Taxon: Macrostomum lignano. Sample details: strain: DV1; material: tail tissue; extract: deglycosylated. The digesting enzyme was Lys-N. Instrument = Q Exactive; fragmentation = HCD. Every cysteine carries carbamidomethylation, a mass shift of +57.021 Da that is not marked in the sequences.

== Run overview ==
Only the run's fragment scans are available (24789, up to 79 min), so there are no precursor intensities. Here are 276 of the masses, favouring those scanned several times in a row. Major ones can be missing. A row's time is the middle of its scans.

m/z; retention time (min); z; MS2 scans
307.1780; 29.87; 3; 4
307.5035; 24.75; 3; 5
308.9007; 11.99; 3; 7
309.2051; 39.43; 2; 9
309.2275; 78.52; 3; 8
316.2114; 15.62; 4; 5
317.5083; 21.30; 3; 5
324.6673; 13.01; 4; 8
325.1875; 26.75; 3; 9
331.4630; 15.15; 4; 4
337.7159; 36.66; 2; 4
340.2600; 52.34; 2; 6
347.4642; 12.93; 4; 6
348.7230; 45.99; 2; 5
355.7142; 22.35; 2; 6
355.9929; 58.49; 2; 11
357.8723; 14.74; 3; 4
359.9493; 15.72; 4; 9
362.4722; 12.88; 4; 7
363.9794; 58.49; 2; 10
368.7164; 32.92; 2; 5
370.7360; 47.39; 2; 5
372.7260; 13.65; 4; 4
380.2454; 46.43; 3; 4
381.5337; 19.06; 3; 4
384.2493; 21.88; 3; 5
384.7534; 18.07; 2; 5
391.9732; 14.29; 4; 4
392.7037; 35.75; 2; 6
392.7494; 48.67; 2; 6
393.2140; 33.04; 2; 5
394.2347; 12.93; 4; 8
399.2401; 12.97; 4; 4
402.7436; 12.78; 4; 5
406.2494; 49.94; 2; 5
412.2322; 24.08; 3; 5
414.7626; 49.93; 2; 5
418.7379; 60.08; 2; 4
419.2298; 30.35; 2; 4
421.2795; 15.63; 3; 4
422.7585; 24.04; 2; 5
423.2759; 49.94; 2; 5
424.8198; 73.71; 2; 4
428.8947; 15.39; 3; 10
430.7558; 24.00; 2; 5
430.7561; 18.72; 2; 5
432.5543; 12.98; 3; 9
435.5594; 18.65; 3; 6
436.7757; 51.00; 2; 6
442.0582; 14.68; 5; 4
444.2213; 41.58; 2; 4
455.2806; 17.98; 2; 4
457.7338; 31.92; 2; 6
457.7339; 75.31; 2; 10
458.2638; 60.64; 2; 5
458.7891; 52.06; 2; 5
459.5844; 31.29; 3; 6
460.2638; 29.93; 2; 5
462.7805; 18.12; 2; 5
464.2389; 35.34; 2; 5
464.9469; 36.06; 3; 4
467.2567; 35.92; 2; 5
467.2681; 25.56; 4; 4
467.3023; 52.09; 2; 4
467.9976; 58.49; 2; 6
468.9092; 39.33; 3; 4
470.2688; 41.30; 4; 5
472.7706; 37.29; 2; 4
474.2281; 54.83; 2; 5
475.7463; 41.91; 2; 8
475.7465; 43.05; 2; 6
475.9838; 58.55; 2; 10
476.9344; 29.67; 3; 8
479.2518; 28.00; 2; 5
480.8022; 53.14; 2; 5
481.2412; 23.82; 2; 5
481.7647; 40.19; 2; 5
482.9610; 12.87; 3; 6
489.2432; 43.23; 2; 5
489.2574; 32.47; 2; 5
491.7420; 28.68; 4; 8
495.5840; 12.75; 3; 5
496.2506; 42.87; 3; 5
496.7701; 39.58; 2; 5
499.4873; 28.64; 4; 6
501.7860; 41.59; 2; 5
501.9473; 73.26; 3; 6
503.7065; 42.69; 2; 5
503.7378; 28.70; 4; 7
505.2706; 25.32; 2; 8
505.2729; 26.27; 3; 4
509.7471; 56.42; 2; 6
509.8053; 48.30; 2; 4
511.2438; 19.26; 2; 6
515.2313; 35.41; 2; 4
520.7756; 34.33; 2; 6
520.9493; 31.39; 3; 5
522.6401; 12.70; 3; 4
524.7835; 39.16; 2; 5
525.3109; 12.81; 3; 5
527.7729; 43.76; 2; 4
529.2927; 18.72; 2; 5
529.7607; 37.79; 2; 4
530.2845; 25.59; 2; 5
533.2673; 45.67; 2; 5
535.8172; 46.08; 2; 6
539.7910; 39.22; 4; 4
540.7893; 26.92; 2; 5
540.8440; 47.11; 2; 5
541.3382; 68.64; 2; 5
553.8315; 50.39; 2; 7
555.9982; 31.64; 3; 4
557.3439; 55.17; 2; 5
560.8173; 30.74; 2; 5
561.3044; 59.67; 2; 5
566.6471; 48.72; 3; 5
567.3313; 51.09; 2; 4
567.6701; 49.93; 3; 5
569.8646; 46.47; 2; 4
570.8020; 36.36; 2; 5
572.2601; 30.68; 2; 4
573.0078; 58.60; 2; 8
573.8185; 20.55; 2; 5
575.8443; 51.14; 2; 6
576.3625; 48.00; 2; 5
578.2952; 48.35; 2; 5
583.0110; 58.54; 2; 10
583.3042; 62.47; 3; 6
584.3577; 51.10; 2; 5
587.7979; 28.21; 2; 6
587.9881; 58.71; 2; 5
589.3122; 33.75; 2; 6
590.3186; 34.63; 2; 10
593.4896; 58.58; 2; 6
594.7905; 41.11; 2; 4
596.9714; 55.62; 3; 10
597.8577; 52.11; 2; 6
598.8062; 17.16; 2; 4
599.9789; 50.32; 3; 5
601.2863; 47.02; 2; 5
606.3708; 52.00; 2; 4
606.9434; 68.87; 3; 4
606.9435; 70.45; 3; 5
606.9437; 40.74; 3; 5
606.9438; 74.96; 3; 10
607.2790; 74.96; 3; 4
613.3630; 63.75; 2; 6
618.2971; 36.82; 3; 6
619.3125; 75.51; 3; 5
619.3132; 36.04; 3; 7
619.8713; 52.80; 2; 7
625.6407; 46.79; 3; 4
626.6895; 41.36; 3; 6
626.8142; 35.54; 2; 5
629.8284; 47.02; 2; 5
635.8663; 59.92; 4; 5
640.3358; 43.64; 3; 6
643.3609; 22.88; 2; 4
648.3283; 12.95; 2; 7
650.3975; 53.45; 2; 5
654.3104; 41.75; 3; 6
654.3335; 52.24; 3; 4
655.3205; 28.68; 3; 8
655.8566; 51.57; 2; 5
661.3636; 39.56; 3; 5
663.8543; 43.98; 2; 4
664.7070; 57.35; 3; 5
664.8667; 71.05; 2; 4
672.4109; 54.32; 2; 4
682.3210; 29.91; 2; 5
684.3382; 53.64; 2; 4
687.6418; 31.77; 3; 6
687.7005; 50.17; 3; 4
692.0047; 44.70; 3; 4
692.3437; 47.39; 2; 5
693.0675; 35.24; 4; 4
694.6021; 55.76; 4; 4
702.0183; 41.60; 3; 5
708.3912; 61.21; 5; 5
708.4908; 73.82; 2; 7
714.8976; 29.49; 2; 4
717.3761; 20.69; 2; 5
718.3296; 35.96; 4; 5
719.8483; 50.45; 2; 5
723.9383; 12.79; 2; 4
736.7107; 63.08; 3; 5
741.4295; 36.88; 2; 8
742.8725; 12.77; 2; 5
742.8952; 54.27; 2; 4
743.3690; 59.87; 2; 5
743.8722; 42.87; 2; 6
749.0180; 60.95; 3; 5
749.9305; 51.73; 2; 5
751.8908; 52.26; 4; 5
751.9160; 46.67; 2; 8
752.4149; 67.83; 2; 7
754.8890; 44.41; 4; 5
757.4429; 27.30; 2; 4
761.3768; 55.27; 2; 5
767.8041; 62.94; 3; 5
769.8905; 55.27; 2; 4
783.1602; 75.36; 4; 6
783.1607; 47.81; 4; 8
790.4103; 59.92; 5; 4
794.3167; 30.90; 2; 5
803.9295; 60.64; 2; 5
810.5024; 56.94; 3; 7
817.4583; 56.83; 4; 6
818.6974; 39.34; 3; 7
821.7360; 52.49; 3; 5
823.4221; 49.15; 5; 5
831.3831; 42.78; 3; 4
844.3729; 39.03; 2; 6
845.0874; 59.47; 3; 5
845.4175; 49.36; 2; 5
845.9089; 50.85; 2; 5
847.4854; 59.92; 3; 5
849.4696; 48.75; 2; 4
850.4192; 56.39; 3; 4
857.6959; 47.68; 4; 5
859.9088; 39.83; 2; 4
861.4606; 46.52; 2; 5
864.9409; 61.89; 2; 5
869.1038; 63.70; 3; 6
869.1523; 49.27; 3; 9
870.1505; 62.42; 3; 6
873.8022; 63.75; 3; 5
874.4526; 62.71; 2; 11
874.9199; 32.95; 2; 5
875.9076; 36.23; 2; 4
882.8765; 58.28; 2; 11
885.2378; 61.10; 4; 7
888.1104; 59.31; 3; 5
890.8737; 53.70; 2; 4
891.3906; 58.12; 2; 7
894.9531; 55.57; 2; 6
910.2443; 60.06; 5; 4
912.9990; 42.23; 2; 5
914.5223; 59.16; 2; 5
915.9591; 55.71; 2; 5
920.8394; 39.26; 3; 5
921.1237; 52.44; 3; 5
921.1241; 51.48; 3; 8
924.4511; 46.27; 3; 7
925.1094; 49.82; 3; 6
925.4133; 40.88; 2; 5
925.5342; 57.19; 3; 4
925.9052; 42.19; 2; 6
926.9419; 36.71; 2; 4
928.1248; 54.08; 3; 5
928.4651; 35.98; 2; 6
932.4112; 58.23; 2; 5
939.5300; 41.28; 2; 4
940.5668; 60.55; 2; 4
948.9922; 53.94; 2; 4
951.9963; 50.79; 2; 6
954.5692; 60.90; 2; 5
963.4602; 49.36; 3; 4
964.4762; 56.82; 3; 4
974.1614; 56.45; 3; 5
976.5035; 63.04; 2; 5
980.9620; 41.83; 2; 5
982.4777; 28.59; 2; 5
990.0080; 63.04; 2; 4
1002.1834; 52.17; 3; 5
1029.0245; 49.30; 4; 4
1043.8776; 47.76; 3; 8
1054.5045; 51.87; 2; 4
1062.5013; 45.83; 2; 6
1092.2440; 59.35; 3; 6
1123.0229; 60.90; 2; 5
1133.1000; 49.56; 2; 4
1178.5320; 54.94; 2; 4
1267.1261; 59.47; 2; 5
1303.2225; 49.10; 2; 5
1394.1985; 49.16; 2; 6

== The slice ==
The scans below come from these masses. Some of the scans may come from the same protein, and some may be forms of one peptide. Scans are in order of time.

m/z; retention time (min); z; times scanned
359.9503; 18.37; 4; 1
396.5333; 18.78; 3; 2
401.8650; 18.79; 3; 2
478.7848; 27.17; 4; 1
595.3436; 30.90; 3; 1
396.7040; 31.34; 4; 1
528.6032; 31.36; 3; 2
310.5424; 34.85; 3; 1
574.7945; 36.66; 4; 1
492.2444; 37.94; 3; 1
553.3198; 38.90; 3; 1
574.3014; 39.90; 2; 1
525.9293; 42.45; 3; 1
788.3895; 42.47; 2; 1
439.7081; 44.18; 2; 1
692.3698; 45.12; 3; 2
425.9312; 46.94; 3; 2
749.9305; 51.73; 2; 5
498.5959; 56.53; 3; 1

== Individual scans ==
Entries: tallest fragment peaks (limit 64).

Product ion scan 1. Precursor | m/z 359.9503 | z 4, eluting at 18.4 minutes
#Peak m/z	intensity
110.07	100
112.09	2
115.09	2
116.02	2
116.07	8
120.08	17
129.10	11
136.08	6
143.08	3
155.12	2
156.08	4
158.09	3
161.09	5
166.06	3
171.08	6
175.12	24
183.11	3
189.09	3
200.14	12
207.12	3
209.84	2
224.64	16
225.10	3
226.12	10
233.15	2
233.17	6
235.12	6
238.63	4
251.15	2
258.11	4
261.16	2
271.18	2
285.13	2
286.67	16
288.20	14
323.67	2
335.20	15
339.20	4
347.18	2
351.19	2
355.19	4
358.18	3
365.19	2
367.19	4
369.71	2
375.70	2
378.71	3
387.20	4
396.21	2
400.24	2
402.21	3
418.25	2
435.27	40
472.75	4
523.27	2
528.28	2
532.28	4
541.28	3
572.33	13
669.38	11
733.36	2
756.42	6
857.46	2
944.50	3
Fragment annotation:
y1 175.12
y2 288.20
y3 435.27
y4 572.33
y4++ 286.67
y5 669.38
y5++ 335.20
y6 756.42
y6++ 378.71
y7 857.46
y8 944.50
y8++ 472.75
y9++ 541.28
y1-NH3 158.09
y2-NH3 271.18
y3-NH3 418.25
y6-H2O++ 369.71
y9-H2O++ 532.28
b2-NH3 226.12
b3-NH3 339.20
b4-NH3++ 238.63
b7-H2O++ 375.70
internal ST-CO 161.09
internal ST-H2O 171.08
internal ST 189.09
internal PH-CO 207.12
internal HS 225.10
internal FI-CO 233.17
internal PH 235.12
internal LH 251.15
internal FI 261.16
internal HF 285.13
internal NLH 365.19
imm H 110.07
imm R-NH3 112.09
imm F 120.08
Peptide candidates:
* KNLHSTSPHFIR (near certain)
Protein: Paramyosin (A0A1I8JI03)

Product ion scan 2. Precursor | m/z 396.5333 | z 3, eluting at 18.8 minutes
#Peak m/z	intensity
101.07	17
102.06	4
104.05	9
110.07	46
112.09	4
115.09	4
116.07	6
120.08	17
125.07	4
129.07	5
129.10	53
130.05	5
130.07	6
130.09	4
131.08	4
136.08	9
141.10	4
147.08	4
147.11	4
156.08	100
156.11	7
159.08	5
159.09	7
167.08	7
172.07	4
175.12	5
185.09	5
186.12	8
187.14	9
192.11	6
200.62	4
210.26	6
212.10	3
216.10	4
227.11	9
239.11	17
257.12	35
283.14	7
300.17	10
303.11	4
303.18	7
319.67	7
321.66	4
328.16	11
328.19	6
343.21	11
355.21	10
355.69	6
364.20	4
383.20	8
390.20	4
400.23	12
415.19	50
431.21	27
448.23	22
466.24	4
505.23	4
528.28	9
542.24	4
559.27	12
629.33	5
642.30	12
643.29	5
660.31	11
Fragment annotation:
y1 156.08
y2 257.12
y2++ 129.07
y3 328.16
y4 415.19
y5 528.28
y6 629.33
b2 186.12
b4 300.17
b5 431.21
b6 559.27
b7 660.31
b10++ 466.24
y2-H2O 239.11
b4-NH3 283.14
b6-NH3 542.24
b7-H2O 642.30
b7-NH3 643.29
b7-H2O++ 321.66
internal SA-CO 131.08
internal SA 159.08
internal GGG 172.07
internal GGGM 303.11
imm Q 101.07
imm M 104.05
imm H 110.07
Peptide candidates:
* KGGGMQTISATH (near certain)
Protein: Paramyosin (A0A1I8JI03)

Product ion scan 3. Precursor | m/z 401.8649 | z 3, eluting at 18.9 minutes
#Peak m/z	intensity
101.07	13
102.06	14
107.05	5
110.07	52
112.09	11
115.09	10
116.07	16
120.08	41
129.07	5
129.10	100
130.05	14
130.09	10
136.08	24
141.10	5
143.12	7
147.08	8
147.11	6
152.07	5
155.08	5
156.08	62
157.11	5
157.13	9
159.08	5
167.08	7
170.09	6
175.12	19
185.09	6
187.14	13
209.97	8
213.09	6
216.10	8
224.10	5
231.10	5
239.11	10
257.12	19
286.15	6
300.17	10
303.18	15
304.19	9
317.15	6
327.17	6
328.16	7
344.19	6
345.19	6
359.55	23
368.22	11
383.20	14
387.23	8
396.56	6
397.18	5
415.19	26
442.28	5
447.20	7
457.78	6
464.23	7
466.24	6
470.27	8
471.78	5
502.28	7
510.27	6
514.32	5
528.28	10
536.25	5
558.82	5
Against scan 2, the neutral mass is about 15.99 Da heavier. Shared peaks include that scan's b4, y1, y2, y2++, y3, y4 and y5. Moved by the same mass: scan 2's b5 to 447.20.
Fragment annotation:
y1 156.08
y2 257.12
y2++ 129.07
y3 328.16
y4 415.19
y5 528.28
b4 300.17
b5 447.20
b5++ 224.10
y2-H2O 239.11
y4-H2O 397.18
y5-H2O 510.27
b5-CH4SO 383.20
imm Q 101.07
imm H 110.07
Peptide candidates:
* KGGGM(ox)QTISATH (near certain)
Protein: Paramyosin (A0A1I8JI03)

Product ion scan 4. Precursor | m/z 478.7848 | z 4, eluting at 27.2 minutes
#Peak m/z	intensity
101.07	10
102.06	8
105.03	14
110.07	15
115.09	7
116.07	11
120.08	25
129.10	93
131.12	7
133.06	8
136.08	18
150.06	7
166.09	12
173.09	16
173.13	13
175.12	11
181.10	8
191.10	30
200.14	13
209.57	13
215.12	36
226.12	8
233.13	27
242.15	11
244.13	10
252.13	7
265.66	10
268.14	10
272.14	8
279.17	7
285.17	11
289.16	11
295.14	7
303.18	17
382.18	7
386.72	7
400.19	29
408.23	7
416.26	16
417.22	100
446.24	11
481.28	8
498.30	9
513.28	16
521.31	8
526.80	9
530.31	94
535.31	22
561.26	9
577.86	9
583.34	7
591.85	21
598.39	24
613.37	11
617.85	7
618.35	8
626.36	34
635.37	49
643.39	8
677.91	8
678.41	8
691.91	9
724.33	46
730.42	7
Fragment annotation:
y1 133.06
y2 289.16
y3 417.22
y4 530.31
y4++ 265.66
y5 643.39
y6 730.42
b2++ 129.10
b5 613.37
b9++ 535.31
b10++ 591.85
b11++ 635.37
b12++ 691.91
y2-NH3 272.14
y3-NH3 400.19
y4-NH3 513.28
y5-NH3 626.36
b9-NH3++ 526.80
b10-NH3++ 583.34
internal TA 173.09
internal LQ 242.15
internal QR 285.17
imm Q 101.07
Peptide candidates:
* KKLQDQRTALSIIQRN (near certain)
Protein: Paramyosin (A0A1I8JI03)

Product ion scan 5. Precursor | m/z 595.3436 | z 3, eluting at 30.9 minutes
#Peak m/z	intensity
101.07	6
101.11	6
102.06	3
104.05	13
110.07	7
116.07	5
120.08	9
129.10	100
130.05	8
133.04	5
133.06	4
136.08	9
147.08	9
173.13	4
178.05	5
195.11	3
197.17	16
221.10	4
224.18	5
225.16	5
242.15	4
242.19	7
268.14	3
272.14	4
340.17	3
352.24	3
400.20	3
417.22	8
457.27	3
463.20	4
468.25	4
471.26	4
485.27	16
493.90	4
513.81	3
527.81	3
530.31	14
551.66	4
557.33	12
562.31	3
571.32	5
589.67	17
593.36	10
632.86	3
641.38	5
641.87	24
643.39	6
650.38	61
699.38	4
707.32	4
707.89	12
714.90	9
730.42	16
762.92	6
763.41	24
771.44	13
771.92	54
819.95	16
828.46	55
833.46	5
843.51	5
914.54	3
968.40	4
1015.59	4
Against scan 4, the neutral mass is about 128.10 Da lighter. Recurring here: scan 4's y1, y3, y4, y5 and y6. Moved by the same mass, divided by the ion's charge: scan 4's b5 to 485.27 (b4 here), b9++ to 471.26 (b8++ here), b10++ to 527.81 (b9++ here), b11++ to 571.32 (b10++ here).
Fragment annotation:
y1 133.06
y3 417.22
y4 530.31
y5 643.39
y6 730.42
y7 843.51
y8 914.54
y9 1015.59
y11++ 650.38
y12++ 707.89
y13++ 771.92
y14++ 828.46
b2 242.19
b4 485.27
b8++ 471.26
b9++ 527.81
b10++ 571.32
y2-NH3 272.14
y3-NH3 400.20
y11-H2O++ 641.38
y11-NH3++ 641.87
y12-NH3++ 699.38
y13-H2O++ 762.92
y13-NH3++ 763.41
y14-NH3++ 819.95
b2-H2O 224.18
b2-NH3 225.16
b3-H2O 352.24
b4-NH3 468.25
b10-H2O++ 562.31
a1 101.11
precursor-NH3+++ 589.67
internal LQ 242.15
imm Q 101.07
Peptide candidates:
* KLQDQRTALSIIQRN (near certain)
Protein: Paramyosin (A0A1I8JI03)

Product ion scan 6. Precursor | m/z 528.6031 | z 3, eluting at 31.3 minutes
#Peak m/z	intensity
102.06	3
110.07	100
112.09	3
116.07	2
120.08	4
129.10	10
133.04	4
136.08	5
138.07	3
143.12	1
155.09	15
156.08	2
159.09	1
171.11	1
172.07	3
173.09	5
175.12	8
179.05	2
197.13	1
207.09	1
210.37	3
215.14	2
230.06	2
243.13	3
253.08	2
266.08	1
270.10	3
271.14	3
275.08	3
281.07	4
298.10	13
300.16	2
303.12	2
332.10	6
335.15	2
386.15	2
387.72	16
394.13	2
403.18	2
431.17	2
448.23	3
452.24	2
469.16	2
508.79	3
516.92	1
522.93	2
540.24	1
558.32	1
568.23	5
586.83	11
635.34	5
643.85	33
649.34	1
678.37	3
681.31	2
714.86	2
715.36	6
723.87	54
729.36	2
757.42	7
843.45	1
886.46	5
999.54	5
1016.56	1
Fragment annotation:
y1 175.12
y2 335.15
y3 448.23
y6++ 387.72
y7++ 452.24
y8 1016.56
y8++ 508.79
y9++ 558.32
y10++ 586.83
y11++ 643.85
y12++ 723.87
b2 298.10
b4 469.16
b5 568.23
b6 681.31
y6-NH3 757.42
y7-NH3 886.46
y8-NH3 999.54
y11-NH3++ 635.34
y12-H2O++ 714.86
y12-NH3++ 715.36
b3-H2O 394.13
a2 270.10
a5 540.24
precursor-NH3+++ 522.93
internal GI-CO 143.12
internal GI 171.11
internal NG 172.07
internal LE-CO 215.14
internal LE 243.13
internal NGV 271.14
internal CN 275.08
internal LEG 300.16
internal CNG 332.10
internal CNGV 431.17
imm E 102.06
imm H 110.07
imm R-NH3 112.09
imm C(cam) 133.04
Peptide candidates:
* HCNGVLEGIRICR (near certain)
Protein: Paramyosin (A0A1I8JI03)

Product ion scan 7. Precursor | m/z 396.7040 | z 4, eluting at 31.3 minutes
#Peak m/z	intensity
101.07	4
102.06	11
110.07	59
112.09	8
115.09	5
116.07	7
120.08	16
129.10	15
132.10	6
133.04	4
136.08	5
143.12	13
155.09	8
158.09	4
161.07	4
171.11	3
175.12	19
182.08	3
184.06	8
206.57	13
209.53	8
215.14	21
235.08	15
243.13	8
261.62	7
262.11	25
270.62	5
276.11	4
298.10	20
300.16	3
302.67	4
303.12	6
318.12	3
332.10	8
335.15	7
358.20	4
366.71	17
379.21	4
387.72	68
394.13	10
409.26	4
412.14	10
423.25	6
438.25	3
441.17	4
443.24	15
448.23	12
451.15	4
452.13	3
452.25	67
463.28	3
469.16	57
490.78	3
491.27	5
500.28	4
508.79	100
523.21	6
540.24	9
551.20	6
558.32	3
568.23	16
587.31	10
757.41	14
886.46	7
The same neutral mass as scan 6, at another charge and at about the same time. Recurring here: that scan's b5, y1, y2, y3, y6++, y7++, y8++ and y9++.
Fragment annotation:
y1 175.12
y2 335.15
y3 448.23
y4++ 302.67
y6++ 387.72
y7++ 452.25
y8++ 508.79
y9++ 558.32
b2 298.10
b3 412.14
b3++ 206.57
b4 469.16
b4++ 235.08
b5 568.23
y1-NH3 158.09
y2-NH3 318.12
y4-NH3 587.31
y6-NH3 757.41
y6-NH3++ 379.21
y7-NH3 886.46
y7-H2O++ 443.24
y8-NH3++ 500.28
b3-H2O 394.13
b4-H2O 451.15
b4-NH3 452.13
b5-NH3 551.20
b5-NH3++ 276.11
a4 441.17
a5 540.24
internal GI-CO 143.12
internal GI 171.11
internal LE-CO 215.14
internal LE 243.13
internal LEG 300.16
internal CNG 332.10
imm E 102.06
imm H 110.07
imm R-NH3 112.09
imm C(cam) 133.04
Peptide candidates:
* HCNGVLEGIRICR (near certain)
Protein: Paramyosin (A0A1I8JI03)

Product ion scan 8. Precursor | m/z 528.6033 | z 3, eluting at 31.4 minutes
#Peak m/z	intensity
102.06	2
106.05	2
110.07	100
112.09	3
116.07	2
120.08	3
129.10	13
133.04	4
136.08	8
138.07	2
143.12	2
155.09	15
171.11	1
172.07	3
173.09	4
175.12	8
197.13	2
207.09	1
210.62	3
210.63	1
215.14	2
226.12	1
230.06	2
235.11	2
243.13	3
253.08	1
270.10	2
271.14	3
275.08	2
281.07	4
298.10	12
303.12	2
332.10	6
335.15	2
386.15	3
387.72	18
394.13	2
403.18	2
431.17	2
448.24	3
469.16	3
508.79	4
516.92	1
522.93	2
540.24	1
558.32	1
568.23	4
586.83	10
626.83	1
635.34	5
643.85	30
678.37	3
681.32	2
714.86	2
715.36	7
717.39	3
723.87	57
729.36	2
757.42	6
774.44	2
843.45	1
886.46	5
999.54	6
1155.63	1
The same precursor as scan 6 and at about the same time. The peaks in common include scan 6's y2, y3, y6++, y8++, y9++, y10++, y11++ and y12++.
Fragment annotation:
y1 175.12
y2 335.15
y3 448.24
y6 774.44
y6++ 387.72
y8++ 508.79
y9++ 558.32
y10++ 586.83
y11++ 643.85
y12++ 723.87
b2 298.10
b4 469.16
b5 568.23
b6 681.32
y6-NH3 757.42
y7-NH3 886.46
y8-NH3 999.54
y10-NH3 1155.63
y11-NH3++ 635.34
y12-H2O++ 714.86
y12-NH3++ 715.36
b3-H2O 394.13
a2 270.10
a5 540.24
precursor-NH3+++ 522.93
internal GI-CO 143.12
internal GI 171.11
internal NG 172.07
internal LE-CO 215.14
internal LE 243.13
internal NGV 271.14
internal CN 275.08
internal CNG 332.10
internal CNGV 431.17
imm E 102.06
imm H 110.07
imm R-NH3 112.09
imm C(cam) 133.04
Peptide candidates:
* HCNGVLEGIRICR (near certain)
Protein: Paramyosin (A0A1I8JI03)

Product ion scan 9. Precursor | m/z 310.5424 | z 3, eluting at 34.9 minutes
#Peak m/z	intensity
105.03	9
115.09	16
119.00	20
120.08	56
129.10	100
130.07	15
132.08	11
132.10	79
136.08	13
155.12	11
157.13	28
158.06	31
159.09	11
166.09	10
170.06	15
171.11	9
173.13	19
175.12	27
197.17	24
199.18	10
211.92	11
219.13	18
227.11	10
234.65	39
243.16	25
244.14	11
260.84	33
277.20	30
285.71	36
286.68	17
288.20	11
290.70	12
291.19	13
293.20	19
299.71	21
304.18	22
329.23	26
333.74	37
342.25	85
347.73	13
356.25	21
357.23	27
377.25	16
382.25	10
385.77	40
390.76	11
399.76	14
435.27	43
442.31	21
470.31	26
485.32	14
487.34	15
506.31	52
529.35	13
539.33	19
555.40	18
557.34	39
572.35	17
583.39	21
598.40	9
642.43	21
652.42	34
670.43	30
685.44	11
Fragment annotation:
y1 132.10
y2 219.13
b4 485.32
b4++ 243.16
b5 598.40
b5++ 299.71
b6++ 356.25
b7++ 399.76
y5-H2O 583.39
y6-H2O 670.43
b4-NH3++ 234.65
b5-H2O++ 290.70
b5-NH3++ 291.19
b6-NH3++ 347.73
b7-H2O++ 390.76
internal LSR 357.23
internal LSRI 470.31
Peptide candidates:
* KLSRILSL (very likely)
Protein: Paramyosin (A0A1I8JI03)

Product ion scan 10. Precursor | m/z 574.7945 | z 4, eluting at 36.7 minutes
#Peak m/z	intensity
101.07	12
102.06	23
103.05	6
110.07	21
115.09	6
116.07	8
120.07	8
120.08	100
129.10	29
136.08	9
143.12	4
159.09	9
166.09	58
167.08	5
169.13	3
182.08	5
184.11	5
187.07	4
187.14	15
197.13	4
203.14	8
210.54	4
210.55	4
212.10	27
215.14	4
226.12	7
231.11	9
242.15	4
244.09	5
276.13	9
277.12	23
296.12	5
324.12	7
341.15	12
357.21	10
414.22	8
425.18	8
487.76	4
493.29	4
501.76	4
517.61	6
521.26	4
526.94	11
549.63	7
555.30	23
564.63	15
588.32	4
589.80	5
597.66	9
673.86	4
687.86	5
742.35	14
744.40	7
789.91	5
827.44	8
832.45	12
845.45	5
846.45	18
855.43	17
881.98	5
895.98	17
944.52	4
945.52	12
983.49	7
Fragment annotation:
y1 166.09
b4 493.29
b9++ 501.76
b13++ 789.91
b13+++ 526.94
b14++ 846.45
b14+++ 564.63
b15++ 895.98
b15+++ 597.66
y2-H2O 277.12
b2-NH3 226.12
internal VP-CO 169.13
internal PN-CO 184.11
internal VP 197.13
internal PN 212.10
internal NE 244.09
internal PNE 341.15
imm E 102.06
imm H 110.07
imm F 120.08
Peptide candidates:
* KNLHSTSPHFIRCIVPNEF (very likely)
Protein: Paramyosin (A0A1I8JI03)

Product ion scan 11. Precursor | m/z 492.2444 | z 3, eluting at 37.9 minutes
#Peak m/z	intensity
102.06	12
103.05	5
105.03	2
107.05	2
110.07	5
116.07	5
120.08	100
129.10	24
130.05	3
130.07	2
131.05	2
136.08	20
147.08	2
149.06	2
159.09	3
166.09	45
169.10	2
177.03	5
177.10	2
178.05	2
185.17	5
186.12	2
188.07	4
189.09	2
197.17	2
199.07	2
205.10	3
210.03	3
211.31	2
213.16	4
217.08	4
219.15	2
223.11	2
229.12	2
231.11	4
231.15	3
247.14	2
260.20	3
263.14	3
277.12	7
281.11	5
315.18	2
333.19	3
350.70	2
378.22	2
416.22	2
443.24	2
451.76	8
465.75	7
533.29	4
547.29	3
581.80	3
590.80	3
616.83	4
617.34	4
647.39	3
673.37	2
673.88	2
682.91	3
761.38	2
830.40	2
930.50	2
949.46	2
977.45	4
Fragment annotation:
y1 166.09
b2 186.12
b3 333.19
b6++ 350.70
b7++ 416.22
b8 930.50
b8++ 465.75
b9++ 547.29
b10++ 590.80
y2-H2O 277.12
b2-NH3 169.10
b3-H2O 315.18
b10-H2O++ 581.80
internal GF-CO 177.10
internal SE-CO 189.09
internal SE-H2O 199.07
internal GF 205.10
internal SE 217.08
internal VY 263.14
internal PNRMVY 761.38
imm E 102.06
imm F 120.08
imm Y 136.08
Peptide candidates:
* KGFPNRMVYSEF (near certain)
Protein: Paramyosin (A0A1I8JI03)

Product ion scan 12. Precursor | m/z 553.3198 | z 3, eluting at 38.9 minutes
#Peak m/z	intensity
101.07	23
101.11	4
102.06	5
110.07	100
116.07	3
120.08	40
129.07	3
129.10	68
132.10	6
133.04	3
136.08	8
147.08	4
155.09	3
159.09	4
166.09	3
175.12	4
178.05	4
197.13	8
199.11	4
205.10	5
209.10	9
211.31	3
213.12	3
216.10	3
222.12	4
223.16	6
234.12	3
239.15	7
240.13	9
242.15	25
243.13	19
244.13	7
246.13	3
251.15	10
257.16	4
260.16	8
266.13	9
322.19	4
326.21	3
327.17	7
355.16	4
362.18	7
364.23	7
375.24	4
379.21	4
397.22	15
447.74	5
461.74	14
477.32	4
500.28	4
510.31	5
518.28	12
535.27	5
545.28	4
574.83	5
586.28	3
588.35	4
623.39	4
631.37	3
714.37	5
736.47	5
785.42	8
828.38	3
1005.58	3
Fragment annotation:
y1 132.10
y2 260.16
y3 397.22
y4 510.31
y5 623.39
y6 736.47
b2 257.16
b5 500.28
b7 714.37
b8 785.42
b9++ 461.74
b10++ 518.28
b11++ 574.83
b12++ 631.37
y2-H2O 242.15
y2-NH3 243.13
y3-H2O 379.21
b2-H2O 239.15
b2-NH3 240.13
b3-NH3 327.17
a1 101.11
internal AH 209.10
internal QS 216.10
internal HL-CO 223.16
internal SGV 244.13
internal HL 251.15
internal HQ 266.13
internal AHL 322.19
internal HLI 364.23
internal HLIL 477.32
imm Q 101.07
imm H 110.07
Peptide candidates:
* KQSGVVDAHLILHQL (near certain)
Protein: Paramyosin (A0A1I8JI03)

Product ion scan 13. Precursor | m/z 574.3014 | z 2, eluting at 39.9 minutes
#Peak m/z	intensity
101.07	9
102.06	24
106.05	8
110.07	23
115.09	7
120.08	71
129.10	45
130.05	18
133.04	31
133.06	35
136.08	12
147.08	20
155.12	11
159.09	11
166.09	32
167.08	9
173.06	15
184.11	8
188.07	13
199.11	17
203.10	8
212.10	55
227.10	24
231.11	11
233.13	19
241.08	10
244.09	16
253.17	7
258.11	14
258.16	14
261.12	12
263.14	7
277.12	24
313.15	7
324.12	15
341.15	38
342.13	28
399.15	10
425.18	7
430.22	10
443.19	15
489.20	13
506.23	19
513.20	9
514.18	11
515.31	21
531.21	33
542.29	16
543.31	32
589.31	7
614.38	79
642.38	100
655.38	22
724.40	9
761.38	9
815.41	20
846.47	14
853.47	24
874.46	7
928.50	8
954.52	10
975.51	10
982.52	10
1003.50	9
Fragment annotation:
y1 166.09
y4 506.23
b3 430.22
b4 543.31
b5 642.38
b7 853.47
b8 982.52
y2-H2O 277.12
y4-NH3 489.20
b2-NH3 253.17
a4 515.31
a5 614.38
a8 954.52
internal PNE 341.15
imm E 102.06
imm F 120.08
imm C(cam) 133.04
Peptide candidates:
* IRCIVPNEF (near certain)
Protein: Paramyosin (A0A1I8JI03)

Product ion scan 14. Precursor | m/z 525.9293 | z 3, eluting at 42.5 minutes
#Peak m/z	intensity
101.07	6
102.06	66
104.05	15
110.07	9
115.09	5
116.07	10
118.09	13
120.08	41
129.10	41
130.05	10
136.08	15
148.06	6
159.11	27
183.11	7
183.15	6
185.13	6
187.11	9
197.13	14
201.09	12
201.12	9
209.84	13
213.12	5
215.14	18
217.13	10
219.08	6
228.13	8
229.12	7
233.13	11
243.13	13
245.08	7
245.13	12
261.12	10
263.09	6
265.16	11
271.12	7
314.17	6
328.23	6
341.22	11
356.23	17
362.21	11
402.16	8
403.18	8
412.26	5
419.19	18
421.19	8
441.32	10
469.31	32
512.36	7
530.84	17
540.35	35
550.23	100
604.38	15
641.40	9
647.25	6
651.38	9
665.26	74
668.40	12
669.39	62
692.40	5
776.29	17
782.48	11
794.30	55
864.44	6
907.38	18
Fragment annotation:
y1 148.06
y2 263.09
y3 419.19
y4 550.23
y5 665.26
y6 794.30
y7 907.38
b4 356.23
b5 469.31
b6 540.35
b7 669.39
b8 782.48
y1-H2O 130.05
y2-H2O 245.08
y3-NH3 402.16
y5-H2O 647.25
y6-H2O 776.29
b2-NH3 183.11
b7-H2O 651.38
a4 328.23
a5 441.32
a6 512.36
a7 641.40
internal LA 185.13
internal AE 201.09
internal EL-CO 215.14
internal AGV 228.13
internal EL 243.13
internal LAE 314.17
internal AGVL 341.22
internal DMR 403.18
imm E 102.06
imm M 104.05
Peptide candidates:
* KAGVLAELEDMRDE (near certain)
Protein: Paramyosin (A0A1I8JI03)

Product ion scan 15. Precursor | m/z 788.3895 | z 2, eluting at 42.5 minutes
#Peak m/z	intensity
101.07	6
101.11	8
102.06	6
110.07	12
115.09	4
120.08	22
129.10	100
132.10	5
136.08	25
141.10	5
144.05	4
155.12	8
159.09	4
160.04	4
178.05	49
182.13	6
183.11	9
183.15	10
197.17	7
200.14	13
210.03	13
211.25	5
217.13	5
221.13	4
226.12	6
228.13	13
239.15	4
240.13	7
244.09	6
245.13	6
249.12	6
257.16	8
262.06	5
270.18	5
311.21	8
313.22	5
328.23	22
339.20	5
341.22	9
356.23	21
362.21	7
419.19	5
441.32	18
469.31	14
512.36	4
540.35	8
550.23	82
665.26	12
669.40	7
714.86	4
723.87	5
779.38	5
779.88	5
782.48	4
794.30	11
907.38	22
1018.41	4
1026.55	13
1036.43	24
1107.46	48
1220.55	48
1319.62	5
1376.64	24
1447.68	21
Same neutral mass as scan 14, at another charge and at about the same time. The peaks in common include scan 14's b6, b7, b8, y3, y4, y5, y6 and y7.
Fragment annotation:
y3 419.19
y4 550.23
y5 665.26
y6 794.30
y7 907.38
y8 1036.43
y9 1107.46
y10 1220.55
y11 1319.62
y12 1376.64
y13 1447.68
b2 200.14
b3 257.16
b4 356.23
b5 469.31
b6 540.35
b7 669.40
b8 782.48
b10 1026.55
b13++ 714.86
y8-H2O 1018.41
b2-H2O 182.13
b2-NH3 183.11
b3-H2O 239.15
b3-NH3 240.13
b4-NH3 339.20
a1 101.11
a4 328.23
a5 441.32
a6 512.36
precursor-H2O++ 779.38
precursor-NH3++ 779.88
internal AGV 228.13
internal GVL 270.18
internal AGVL 341.22
imm E 102.06
Peptide candidates:
* KAGVLAELEDMRDE (near certain)
Protein: Paramyosin (A0A1I8JI03)

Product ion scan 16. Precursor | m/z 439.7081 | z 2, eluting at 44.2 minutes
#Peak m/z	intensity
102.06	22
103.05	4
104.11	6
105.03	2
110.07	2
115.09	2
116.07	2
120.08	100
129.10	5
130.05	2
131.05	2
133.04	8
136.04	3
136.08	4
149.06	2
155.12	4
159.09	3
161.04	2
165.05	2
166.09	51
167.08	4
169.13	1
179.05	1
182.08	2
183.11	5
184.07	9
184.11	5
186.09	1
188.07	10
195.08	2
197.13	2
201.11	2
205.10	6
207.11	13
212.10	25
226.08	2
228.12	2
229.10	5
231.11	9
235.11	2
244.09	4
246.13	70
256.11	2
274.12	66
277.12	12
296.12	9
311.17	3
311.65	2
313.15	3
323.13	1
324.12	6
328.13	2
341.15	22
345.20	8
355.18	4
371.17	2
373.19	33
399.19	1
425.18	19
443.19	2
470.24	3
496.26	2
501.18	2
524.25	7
Against scan 13, the neutral mass is about 269.19 Da lighter. Recurring here: that scan's y1. Shifted by that mass: that scan's b4 to 274.12 (b2 here), b5 to 373.19 (b3 here).
Fragment annotation:
y1 166.09
b2 274.12
b3 373.19
b4 470.24
y2-H2O 277.12
b2-H2O 256.11
b3-H2O 355.18
a1 133.04
a2 246.13
a3 345.20
internal VP-CO 169.13
internal PN-CO 184.11
internal VP 197.13
internal PN 212.10
internal NE-H2O 226.08
internal NE 244.09
internal VPN 311.17
internal PNE-H2O 323.13
internal PNE 341.15
imm E 102.06
imm F 120.08
Peptide candidates:
* CIVPNEF (very likely)
Protein: Paramyosin (A0A1I8JI03)

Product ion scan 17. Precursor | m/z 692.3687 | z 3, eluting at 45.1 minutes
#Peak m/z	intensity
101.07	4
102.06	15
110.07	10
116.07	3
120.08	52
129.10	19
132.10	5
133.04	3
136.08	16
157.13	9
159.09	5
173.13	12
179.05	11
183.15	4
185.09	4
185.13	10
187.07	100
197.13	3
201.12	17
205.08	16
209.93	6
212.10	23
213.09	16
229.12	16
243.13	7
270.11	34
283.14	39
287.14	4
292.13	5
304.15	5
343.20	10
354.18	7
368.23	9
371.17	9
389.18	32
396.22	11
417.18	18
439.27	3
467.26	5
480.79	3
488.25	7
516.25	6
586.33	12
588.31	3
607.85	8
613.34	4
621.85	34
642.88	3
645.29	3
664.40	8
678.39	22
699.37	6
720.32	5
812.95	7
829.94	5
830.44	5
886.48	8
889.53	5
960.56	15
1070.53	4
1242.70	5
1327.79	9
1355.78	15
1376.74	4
Fragment annotation:
y2 205.08
y3 304.15
y7 720.32
b7 889.53
b8 960.56
b8++ 480.79
b10++ 586.33
b11 1242.70
b11++ 621.85
b12 1355.78
b12++ 678.39
b15++ 812.95
b16++ 886.48
y2-H2O 187.07
b11-NH3++ 613.34
a12 1327.79
internal LA-CO 157.13
internal SI-CO 173.13
internal PD-CO 185.09
internal LA 185.13
internal SI 201.12
internal PN 212.10
internal PD 213.09
internal VE 229.12
internal PDG 270.11
internal APN 283.14
internal APNA 354.18
internal LAPN 396.22
internal PDGF 417.18
internal PDGFV 516.25
internal PDGFVE 645.29
imm Q 101.07
imm E 102.06
imm F 120.08
imm Y 136.08
Peptide candidates:
* KQRYSILAPNAIPDGFVEG (very likely)
Protein: Paramyosin (A0A1I8JI03)

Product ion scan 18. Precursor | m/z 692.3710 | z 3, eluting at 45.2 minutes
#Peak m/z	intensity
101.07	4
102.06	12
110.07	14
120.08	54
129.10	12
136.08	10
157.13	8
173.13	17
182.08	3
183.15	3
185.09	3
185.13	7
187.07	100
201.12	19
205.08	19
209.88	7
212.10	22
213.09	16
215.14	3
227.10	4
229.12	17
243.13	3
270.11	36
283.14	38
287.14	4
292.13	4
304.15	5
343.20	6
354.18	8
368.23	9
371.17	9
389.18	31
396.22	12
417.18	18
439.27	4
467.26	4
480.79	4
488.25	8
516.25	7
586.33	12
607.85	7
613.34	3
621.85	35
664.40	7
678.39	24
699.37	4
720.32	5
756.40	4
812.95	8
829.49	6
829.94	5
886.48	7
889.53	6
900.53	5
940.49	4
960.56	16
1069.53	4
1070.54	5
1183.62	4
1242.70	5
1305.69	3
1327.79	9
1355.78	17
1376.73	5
The same precursor as scan 17 and at about the same time. The peaks in common include scan 17's b11++, b12, b12++, b15++, b16++, y2, y3 and y7.
Fragment annotation:
y2 205.08
y3 304.15
y7 720.32
b7 889.53
b8 960.56
b8++ 480.79
b10++ 586.33
b11 1242.70
b11++ 621.85
b12 1355.78
b12++ 678.39
b15++ 812.95
b16++ 886.48
y2-H2O 187.07
b11-NH3++ 613.34
a12 1327.79
internal LA-CO 157.13
internal SI-CO 173.13
internal PD-CO 185.09
internal LA 185.13
internal SI 201.12
internal PN 212.10
internal PD 213.09
internal VE 229.12
internal PDG 270.11
internal APN 283.14
internal APNA 354.18
internal LAPN 396.22
internal PDGF 417.18
internal PDGFV 516.25
imm Q 101.07
imm E 102.06
imm F 120.08
imm Y 136.08
Peptide candidates:
* KQRYSILAPNAIPDGFVEG (very likely)
Protein: Paramyosin (A0A1I8JI03)

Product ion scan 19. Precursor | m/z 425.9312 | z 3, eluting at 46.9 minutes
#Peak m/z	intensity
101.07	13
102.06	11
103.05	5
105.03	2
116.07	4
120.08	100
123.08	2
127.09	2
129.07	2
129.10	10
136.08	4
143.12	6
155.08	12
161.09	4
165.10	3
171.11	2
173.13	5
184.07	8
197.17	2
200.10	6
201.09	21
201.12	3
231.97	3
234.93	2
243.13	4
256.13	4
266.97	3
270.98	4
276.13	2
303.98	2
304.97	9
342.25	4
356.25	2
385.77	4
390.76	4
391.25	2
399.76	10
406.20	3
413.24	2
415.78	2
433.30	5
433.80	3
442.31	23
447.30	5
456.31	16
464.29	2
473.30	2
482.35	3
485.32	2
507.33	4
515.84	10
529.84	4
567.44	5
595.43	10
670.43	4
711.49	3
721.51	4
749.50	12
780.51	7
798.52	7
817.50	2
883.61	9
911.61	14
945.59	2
Relative to scan 9, this peptide measures about 346.17 Da heavier. The peaks in common include that scan's b4, b6++ and b7++.
Fragment annotation:
b4 485.32
b6 711.49
b6++ 356.25
b7 798.52
b7++ 399.76
b8 911.61
b8++ 456.31
b9++ 529.84
y2-H2O 200.10
y2-NH3 201.09
b7-H2O 780.51
b7-H2O++ 390.76
b7-NH3++ 391.25
b8-H2O++ 447.30
a8 883.61
internal LS-CO 173.13
internal LS 201.12
internal FQ 276.13
imm Q 101.07
imm F 120.08
Peptide candidates:
* KLSRILSLFQA (near certain)
Protein: Paramyosin (A0A1I8JI03)

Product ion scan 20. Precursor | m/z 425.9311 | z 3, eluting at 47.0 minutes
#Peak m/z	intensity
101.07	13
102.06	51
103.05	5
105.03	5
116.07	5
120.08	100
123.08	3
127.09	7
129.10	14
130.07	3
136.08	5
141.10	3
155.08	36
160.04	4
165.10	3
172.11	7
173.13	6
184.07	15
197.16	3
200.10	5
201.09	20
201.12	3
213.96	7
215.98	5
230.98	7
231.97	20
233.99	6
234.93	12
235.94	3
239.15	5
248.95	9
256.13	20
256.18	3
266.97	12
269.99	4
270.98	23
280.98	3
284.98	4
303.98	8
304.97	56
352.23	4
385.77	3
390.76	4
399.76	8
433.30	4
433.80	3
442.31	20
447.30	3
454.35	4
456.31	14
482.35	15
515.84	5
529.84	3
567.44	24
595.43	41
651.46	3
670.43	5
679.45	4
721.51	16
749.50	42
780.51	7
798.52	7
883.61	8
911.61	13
The same precursor as scan 19 and at about the same time. Recurring here: scan 19's b7, b7++, b8, b8++ and b9++.
Fragment annotation:
b7 798.52
b7++ 399.76
b8 911.61
b8++ 456.31
b9++ 529.84
y2-H2O 200.10
y2-NH3 201.09
b7-H2O 780.51
b7-H2O++ 390.76
b8-H2O++ 447.30
a8 883.61
imm Q 101.07
imm F 120.08
Peptide candidates:
* KLSRILSLFQA (likely)
Protein: Paramyosin (A0A1I8JI03), if the peptide is right

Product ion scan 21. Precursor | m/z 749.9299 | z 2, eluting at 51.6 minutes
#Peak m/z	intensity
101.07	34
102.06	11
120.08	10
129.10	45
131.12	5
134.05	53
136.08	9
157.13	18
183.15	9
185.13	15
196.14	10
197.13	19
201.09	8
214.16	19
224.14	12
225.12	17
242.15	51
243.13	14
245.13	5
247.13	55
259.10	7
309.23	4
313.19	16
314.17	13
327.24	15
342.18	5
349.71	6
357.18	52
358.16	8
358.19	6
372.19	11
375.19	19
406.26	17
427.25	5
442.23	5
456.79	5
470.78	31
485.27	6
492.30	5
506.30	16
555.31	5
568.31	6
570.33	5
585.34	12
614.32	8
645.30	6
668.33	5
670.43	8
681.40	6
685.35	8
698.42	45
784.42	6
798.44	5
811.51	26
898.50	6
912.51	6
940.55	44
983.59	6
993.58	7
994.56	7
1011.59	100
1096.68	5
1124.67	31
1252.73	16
Fragment annotation:
y1 134.05
y2 247.13
y3 375.19
b3 327.24
b6 585.34
b7 698.42
b7++ 349.71
b8 811.51
b8++ 406.26
b9 940.55
b9++ 470.78
b10 1011.59
b10++ 506.30
b11 1124.67
b12 1252.73
y3-H2O 357.18
y3-NH3 358.16
b3-H2O 309.23
b6-NH3 568.31
b7-NH3 681.40
b10-H2O 993.58
b10-NH3 994.56
a7 670.43
a10 983.59
a11 1096.68
internal AI-CO 157.13
internal AI 185.13
internal EA 201.09
internal IQ-CO 214.16
internal LE-H2O 225.12
internal IQ 242.15
internal LE 243.13
internal SGN 259.10
internal AIQ 313.19
internal LEA 314.17
internal SGNI 372.19
internal ILEA 427.25
internal EAIQ 442.23
imm Q 101.07
imm E 102.06
Peptide candidates:
* KVVSGNILEAIQLD (near certain)
Protein: Paramyosin (A0A1I8JI03)

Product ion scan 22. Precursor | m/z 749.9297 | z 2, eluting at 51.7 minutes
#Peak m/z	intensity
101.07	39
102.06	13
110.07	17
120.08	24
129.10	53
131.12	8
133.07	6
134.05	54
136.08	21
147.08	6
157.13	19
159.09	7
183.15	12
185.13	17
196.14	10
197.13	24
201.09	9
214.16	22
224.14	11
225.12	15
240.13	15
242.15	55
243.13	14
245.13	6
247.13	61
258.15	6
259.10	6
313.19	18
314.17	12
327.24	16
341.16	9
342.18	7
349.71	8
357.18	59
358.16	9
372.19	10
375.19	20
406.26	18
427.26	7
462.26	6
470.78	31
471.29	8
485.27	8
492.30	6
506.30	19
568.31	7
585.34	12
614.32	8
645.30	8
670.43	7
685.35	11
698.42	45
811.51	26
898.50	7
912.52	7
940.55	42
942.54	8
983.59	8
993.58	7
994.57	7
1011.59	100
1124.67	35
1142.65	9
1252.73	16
Same precursor as scan 21 and at about the same time. Recurring here: that scan's b9++, b10, b10++, b11, b12, y1, y2 and y3.
Fragment annotation:
y1 134.05
y2 247.13
y3 375.19
b3 327.24
b6 585.34
b7 698.42
b7++ 349.71
b8 811.51
b8++ 406.26
b9 940.55
b9++ 470.78
b10 1011.59
b10++ 506.30
b11 1124.67
b12 1252.73
y3-H2O 357.18
y3-NH3 358.16
b6-NH3 568.31
b9-NH3++ 462.26
b10-H2O 993.58
b10-NH3 994.57
a7 670.43
a10 983.59
internal AI-CO 157.13
internal AI 185.13
internal EA 201.09
internal IQ-CO 214.16
internal LE-H2O 225.12
internal IQ 242.15
internal LE 243.13
internal SGN 259.10
internal AIQ 313.19
internal LEA 314.17
internal SGNI 372.19
internal ILEA 427.26
imm Q 101.07
imm E 102.06
Peptide candidates:
* KVVSGNILEAIQLD (near certain)
Protein: Paramyosin (A0A1I8JI03)

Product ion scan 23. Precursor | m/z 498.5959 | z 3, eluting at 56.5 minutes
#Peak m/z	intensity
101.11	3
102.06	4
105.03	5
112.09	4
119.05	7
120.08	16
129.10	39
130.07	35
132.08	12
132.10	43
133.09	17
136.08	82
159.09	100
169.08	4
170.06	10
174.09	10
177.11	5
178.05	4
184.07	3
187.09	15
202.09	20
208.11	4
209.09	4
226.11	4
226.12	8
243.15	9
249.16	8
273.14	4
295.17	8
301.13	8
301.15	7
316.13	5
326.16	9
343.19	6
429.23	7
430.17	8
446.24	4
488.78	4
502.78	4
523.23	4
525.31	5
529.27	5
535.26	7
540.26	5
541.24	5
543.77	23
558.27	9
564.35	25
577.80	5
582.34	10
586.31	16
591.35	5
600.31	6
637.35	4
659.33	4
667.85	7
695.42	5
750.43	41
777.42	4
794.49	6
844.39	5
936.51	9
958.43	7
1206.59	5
Fragment annotation:
y1 132.10
y2 295.17
y4 564.35
y5 750.43
y6 936.51
b2 243.15
b3 429.23
b4 558.27
b7++ 543.77
b8++ 600.31
b2-NH3 226.12
b4-H2O 540.26
b4-NH3 541.24
b7-NH3++ 535.26
a1 101.11
internal NW-CO 273.14
internal NW 301.13
internal WE 316.13
internal WR 343.19
internal NWE 430.17
internal WWR 529.27
imm E 102.06
imm R-NH3 112.09
imm Y 136.08
imm W 159.09
Peptide candidates:
* KNWEWWRLYL (near certain)
Protein: Paramyosin (A0A1I8JI03)

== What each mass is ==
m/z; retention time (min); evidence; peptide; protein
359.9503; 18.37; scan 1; KNLHSTSPHFIR; Paramyosin (A0A1I8JI03)
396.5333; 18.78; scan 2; KGGGMQTISATH; Paramyosin (A0A1I8JI03)
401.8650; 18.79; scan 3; KGGGM(ox)QTISATH; Paramyosin (A0A1I8JI03)
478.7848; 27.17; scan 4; KKLQDQRTALSIIQRN; Paramyosin (A0A1I8JI03)
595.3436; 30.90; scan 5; KLQDQRTALSIIQRN; Paramyosin (A0A1I8JI03)
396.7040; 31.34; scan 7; HCNGVLEGIRICR; Paramyosin (A0A1I8JI03)
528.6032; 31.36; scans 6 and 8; HCNGVLEGIRICR; Paramyosin (A0A1I8JI03)
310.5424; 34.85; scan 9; KLSRILSL; Paramyosin (A0A1I8JI03)
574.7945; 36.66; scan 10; KNLHSTSPHFIRCIVPNEF; Paramyosin (A0A1I8JI03)
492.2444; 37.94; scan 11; KGFPNRMVYSEF; Paramyosin (A0A1I8JI03)
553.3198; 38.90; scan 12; KQSGVVDAHLILHQL; Paramyosin (A0A1I8JI03)
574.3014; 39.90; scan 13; IRCIVPNEF; Paramyosin (A0A1I8JI03)
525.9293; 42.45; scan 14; KAGVLAELEDMRDE; Paramyosin (A0A1I8JI03)
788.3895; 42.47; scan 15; KAGVLAELEDMRDE; Paramyosin (A0A1I8JI03)
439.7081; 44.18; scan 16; CIVPNEF; Paramyosin (A0A1I8JI03)
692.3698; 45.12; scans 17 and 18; KQRYSILAPNAIPDGFVEG; Paramyosin (A0A1I8JI03)
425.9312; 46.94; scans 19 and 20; KLSRILSLFQA; Paramyosin (A0A1I8JI03)
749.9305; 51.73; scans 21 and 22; KVVSGNILEAIQLD; Paramyosin (A0A1I8JI03)
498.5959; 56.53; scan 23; KNWEWWRLYL; Paramyosin (A0A1I8JI03)

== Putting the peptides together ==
- Scans 1, 2, 3, 4, 5, 6, 7, 8, 9, 10, 11, 12, 13, 14, 15, 16, 17, 18, 19, 21, 22 and 23: 16 peptides of Paramyosin (A0A1I8JI03). These scans cover residues 667-678, 687-778, 792-816, 828-843 and 851-860 of its 1988 residues. Scan 20 may belong here too.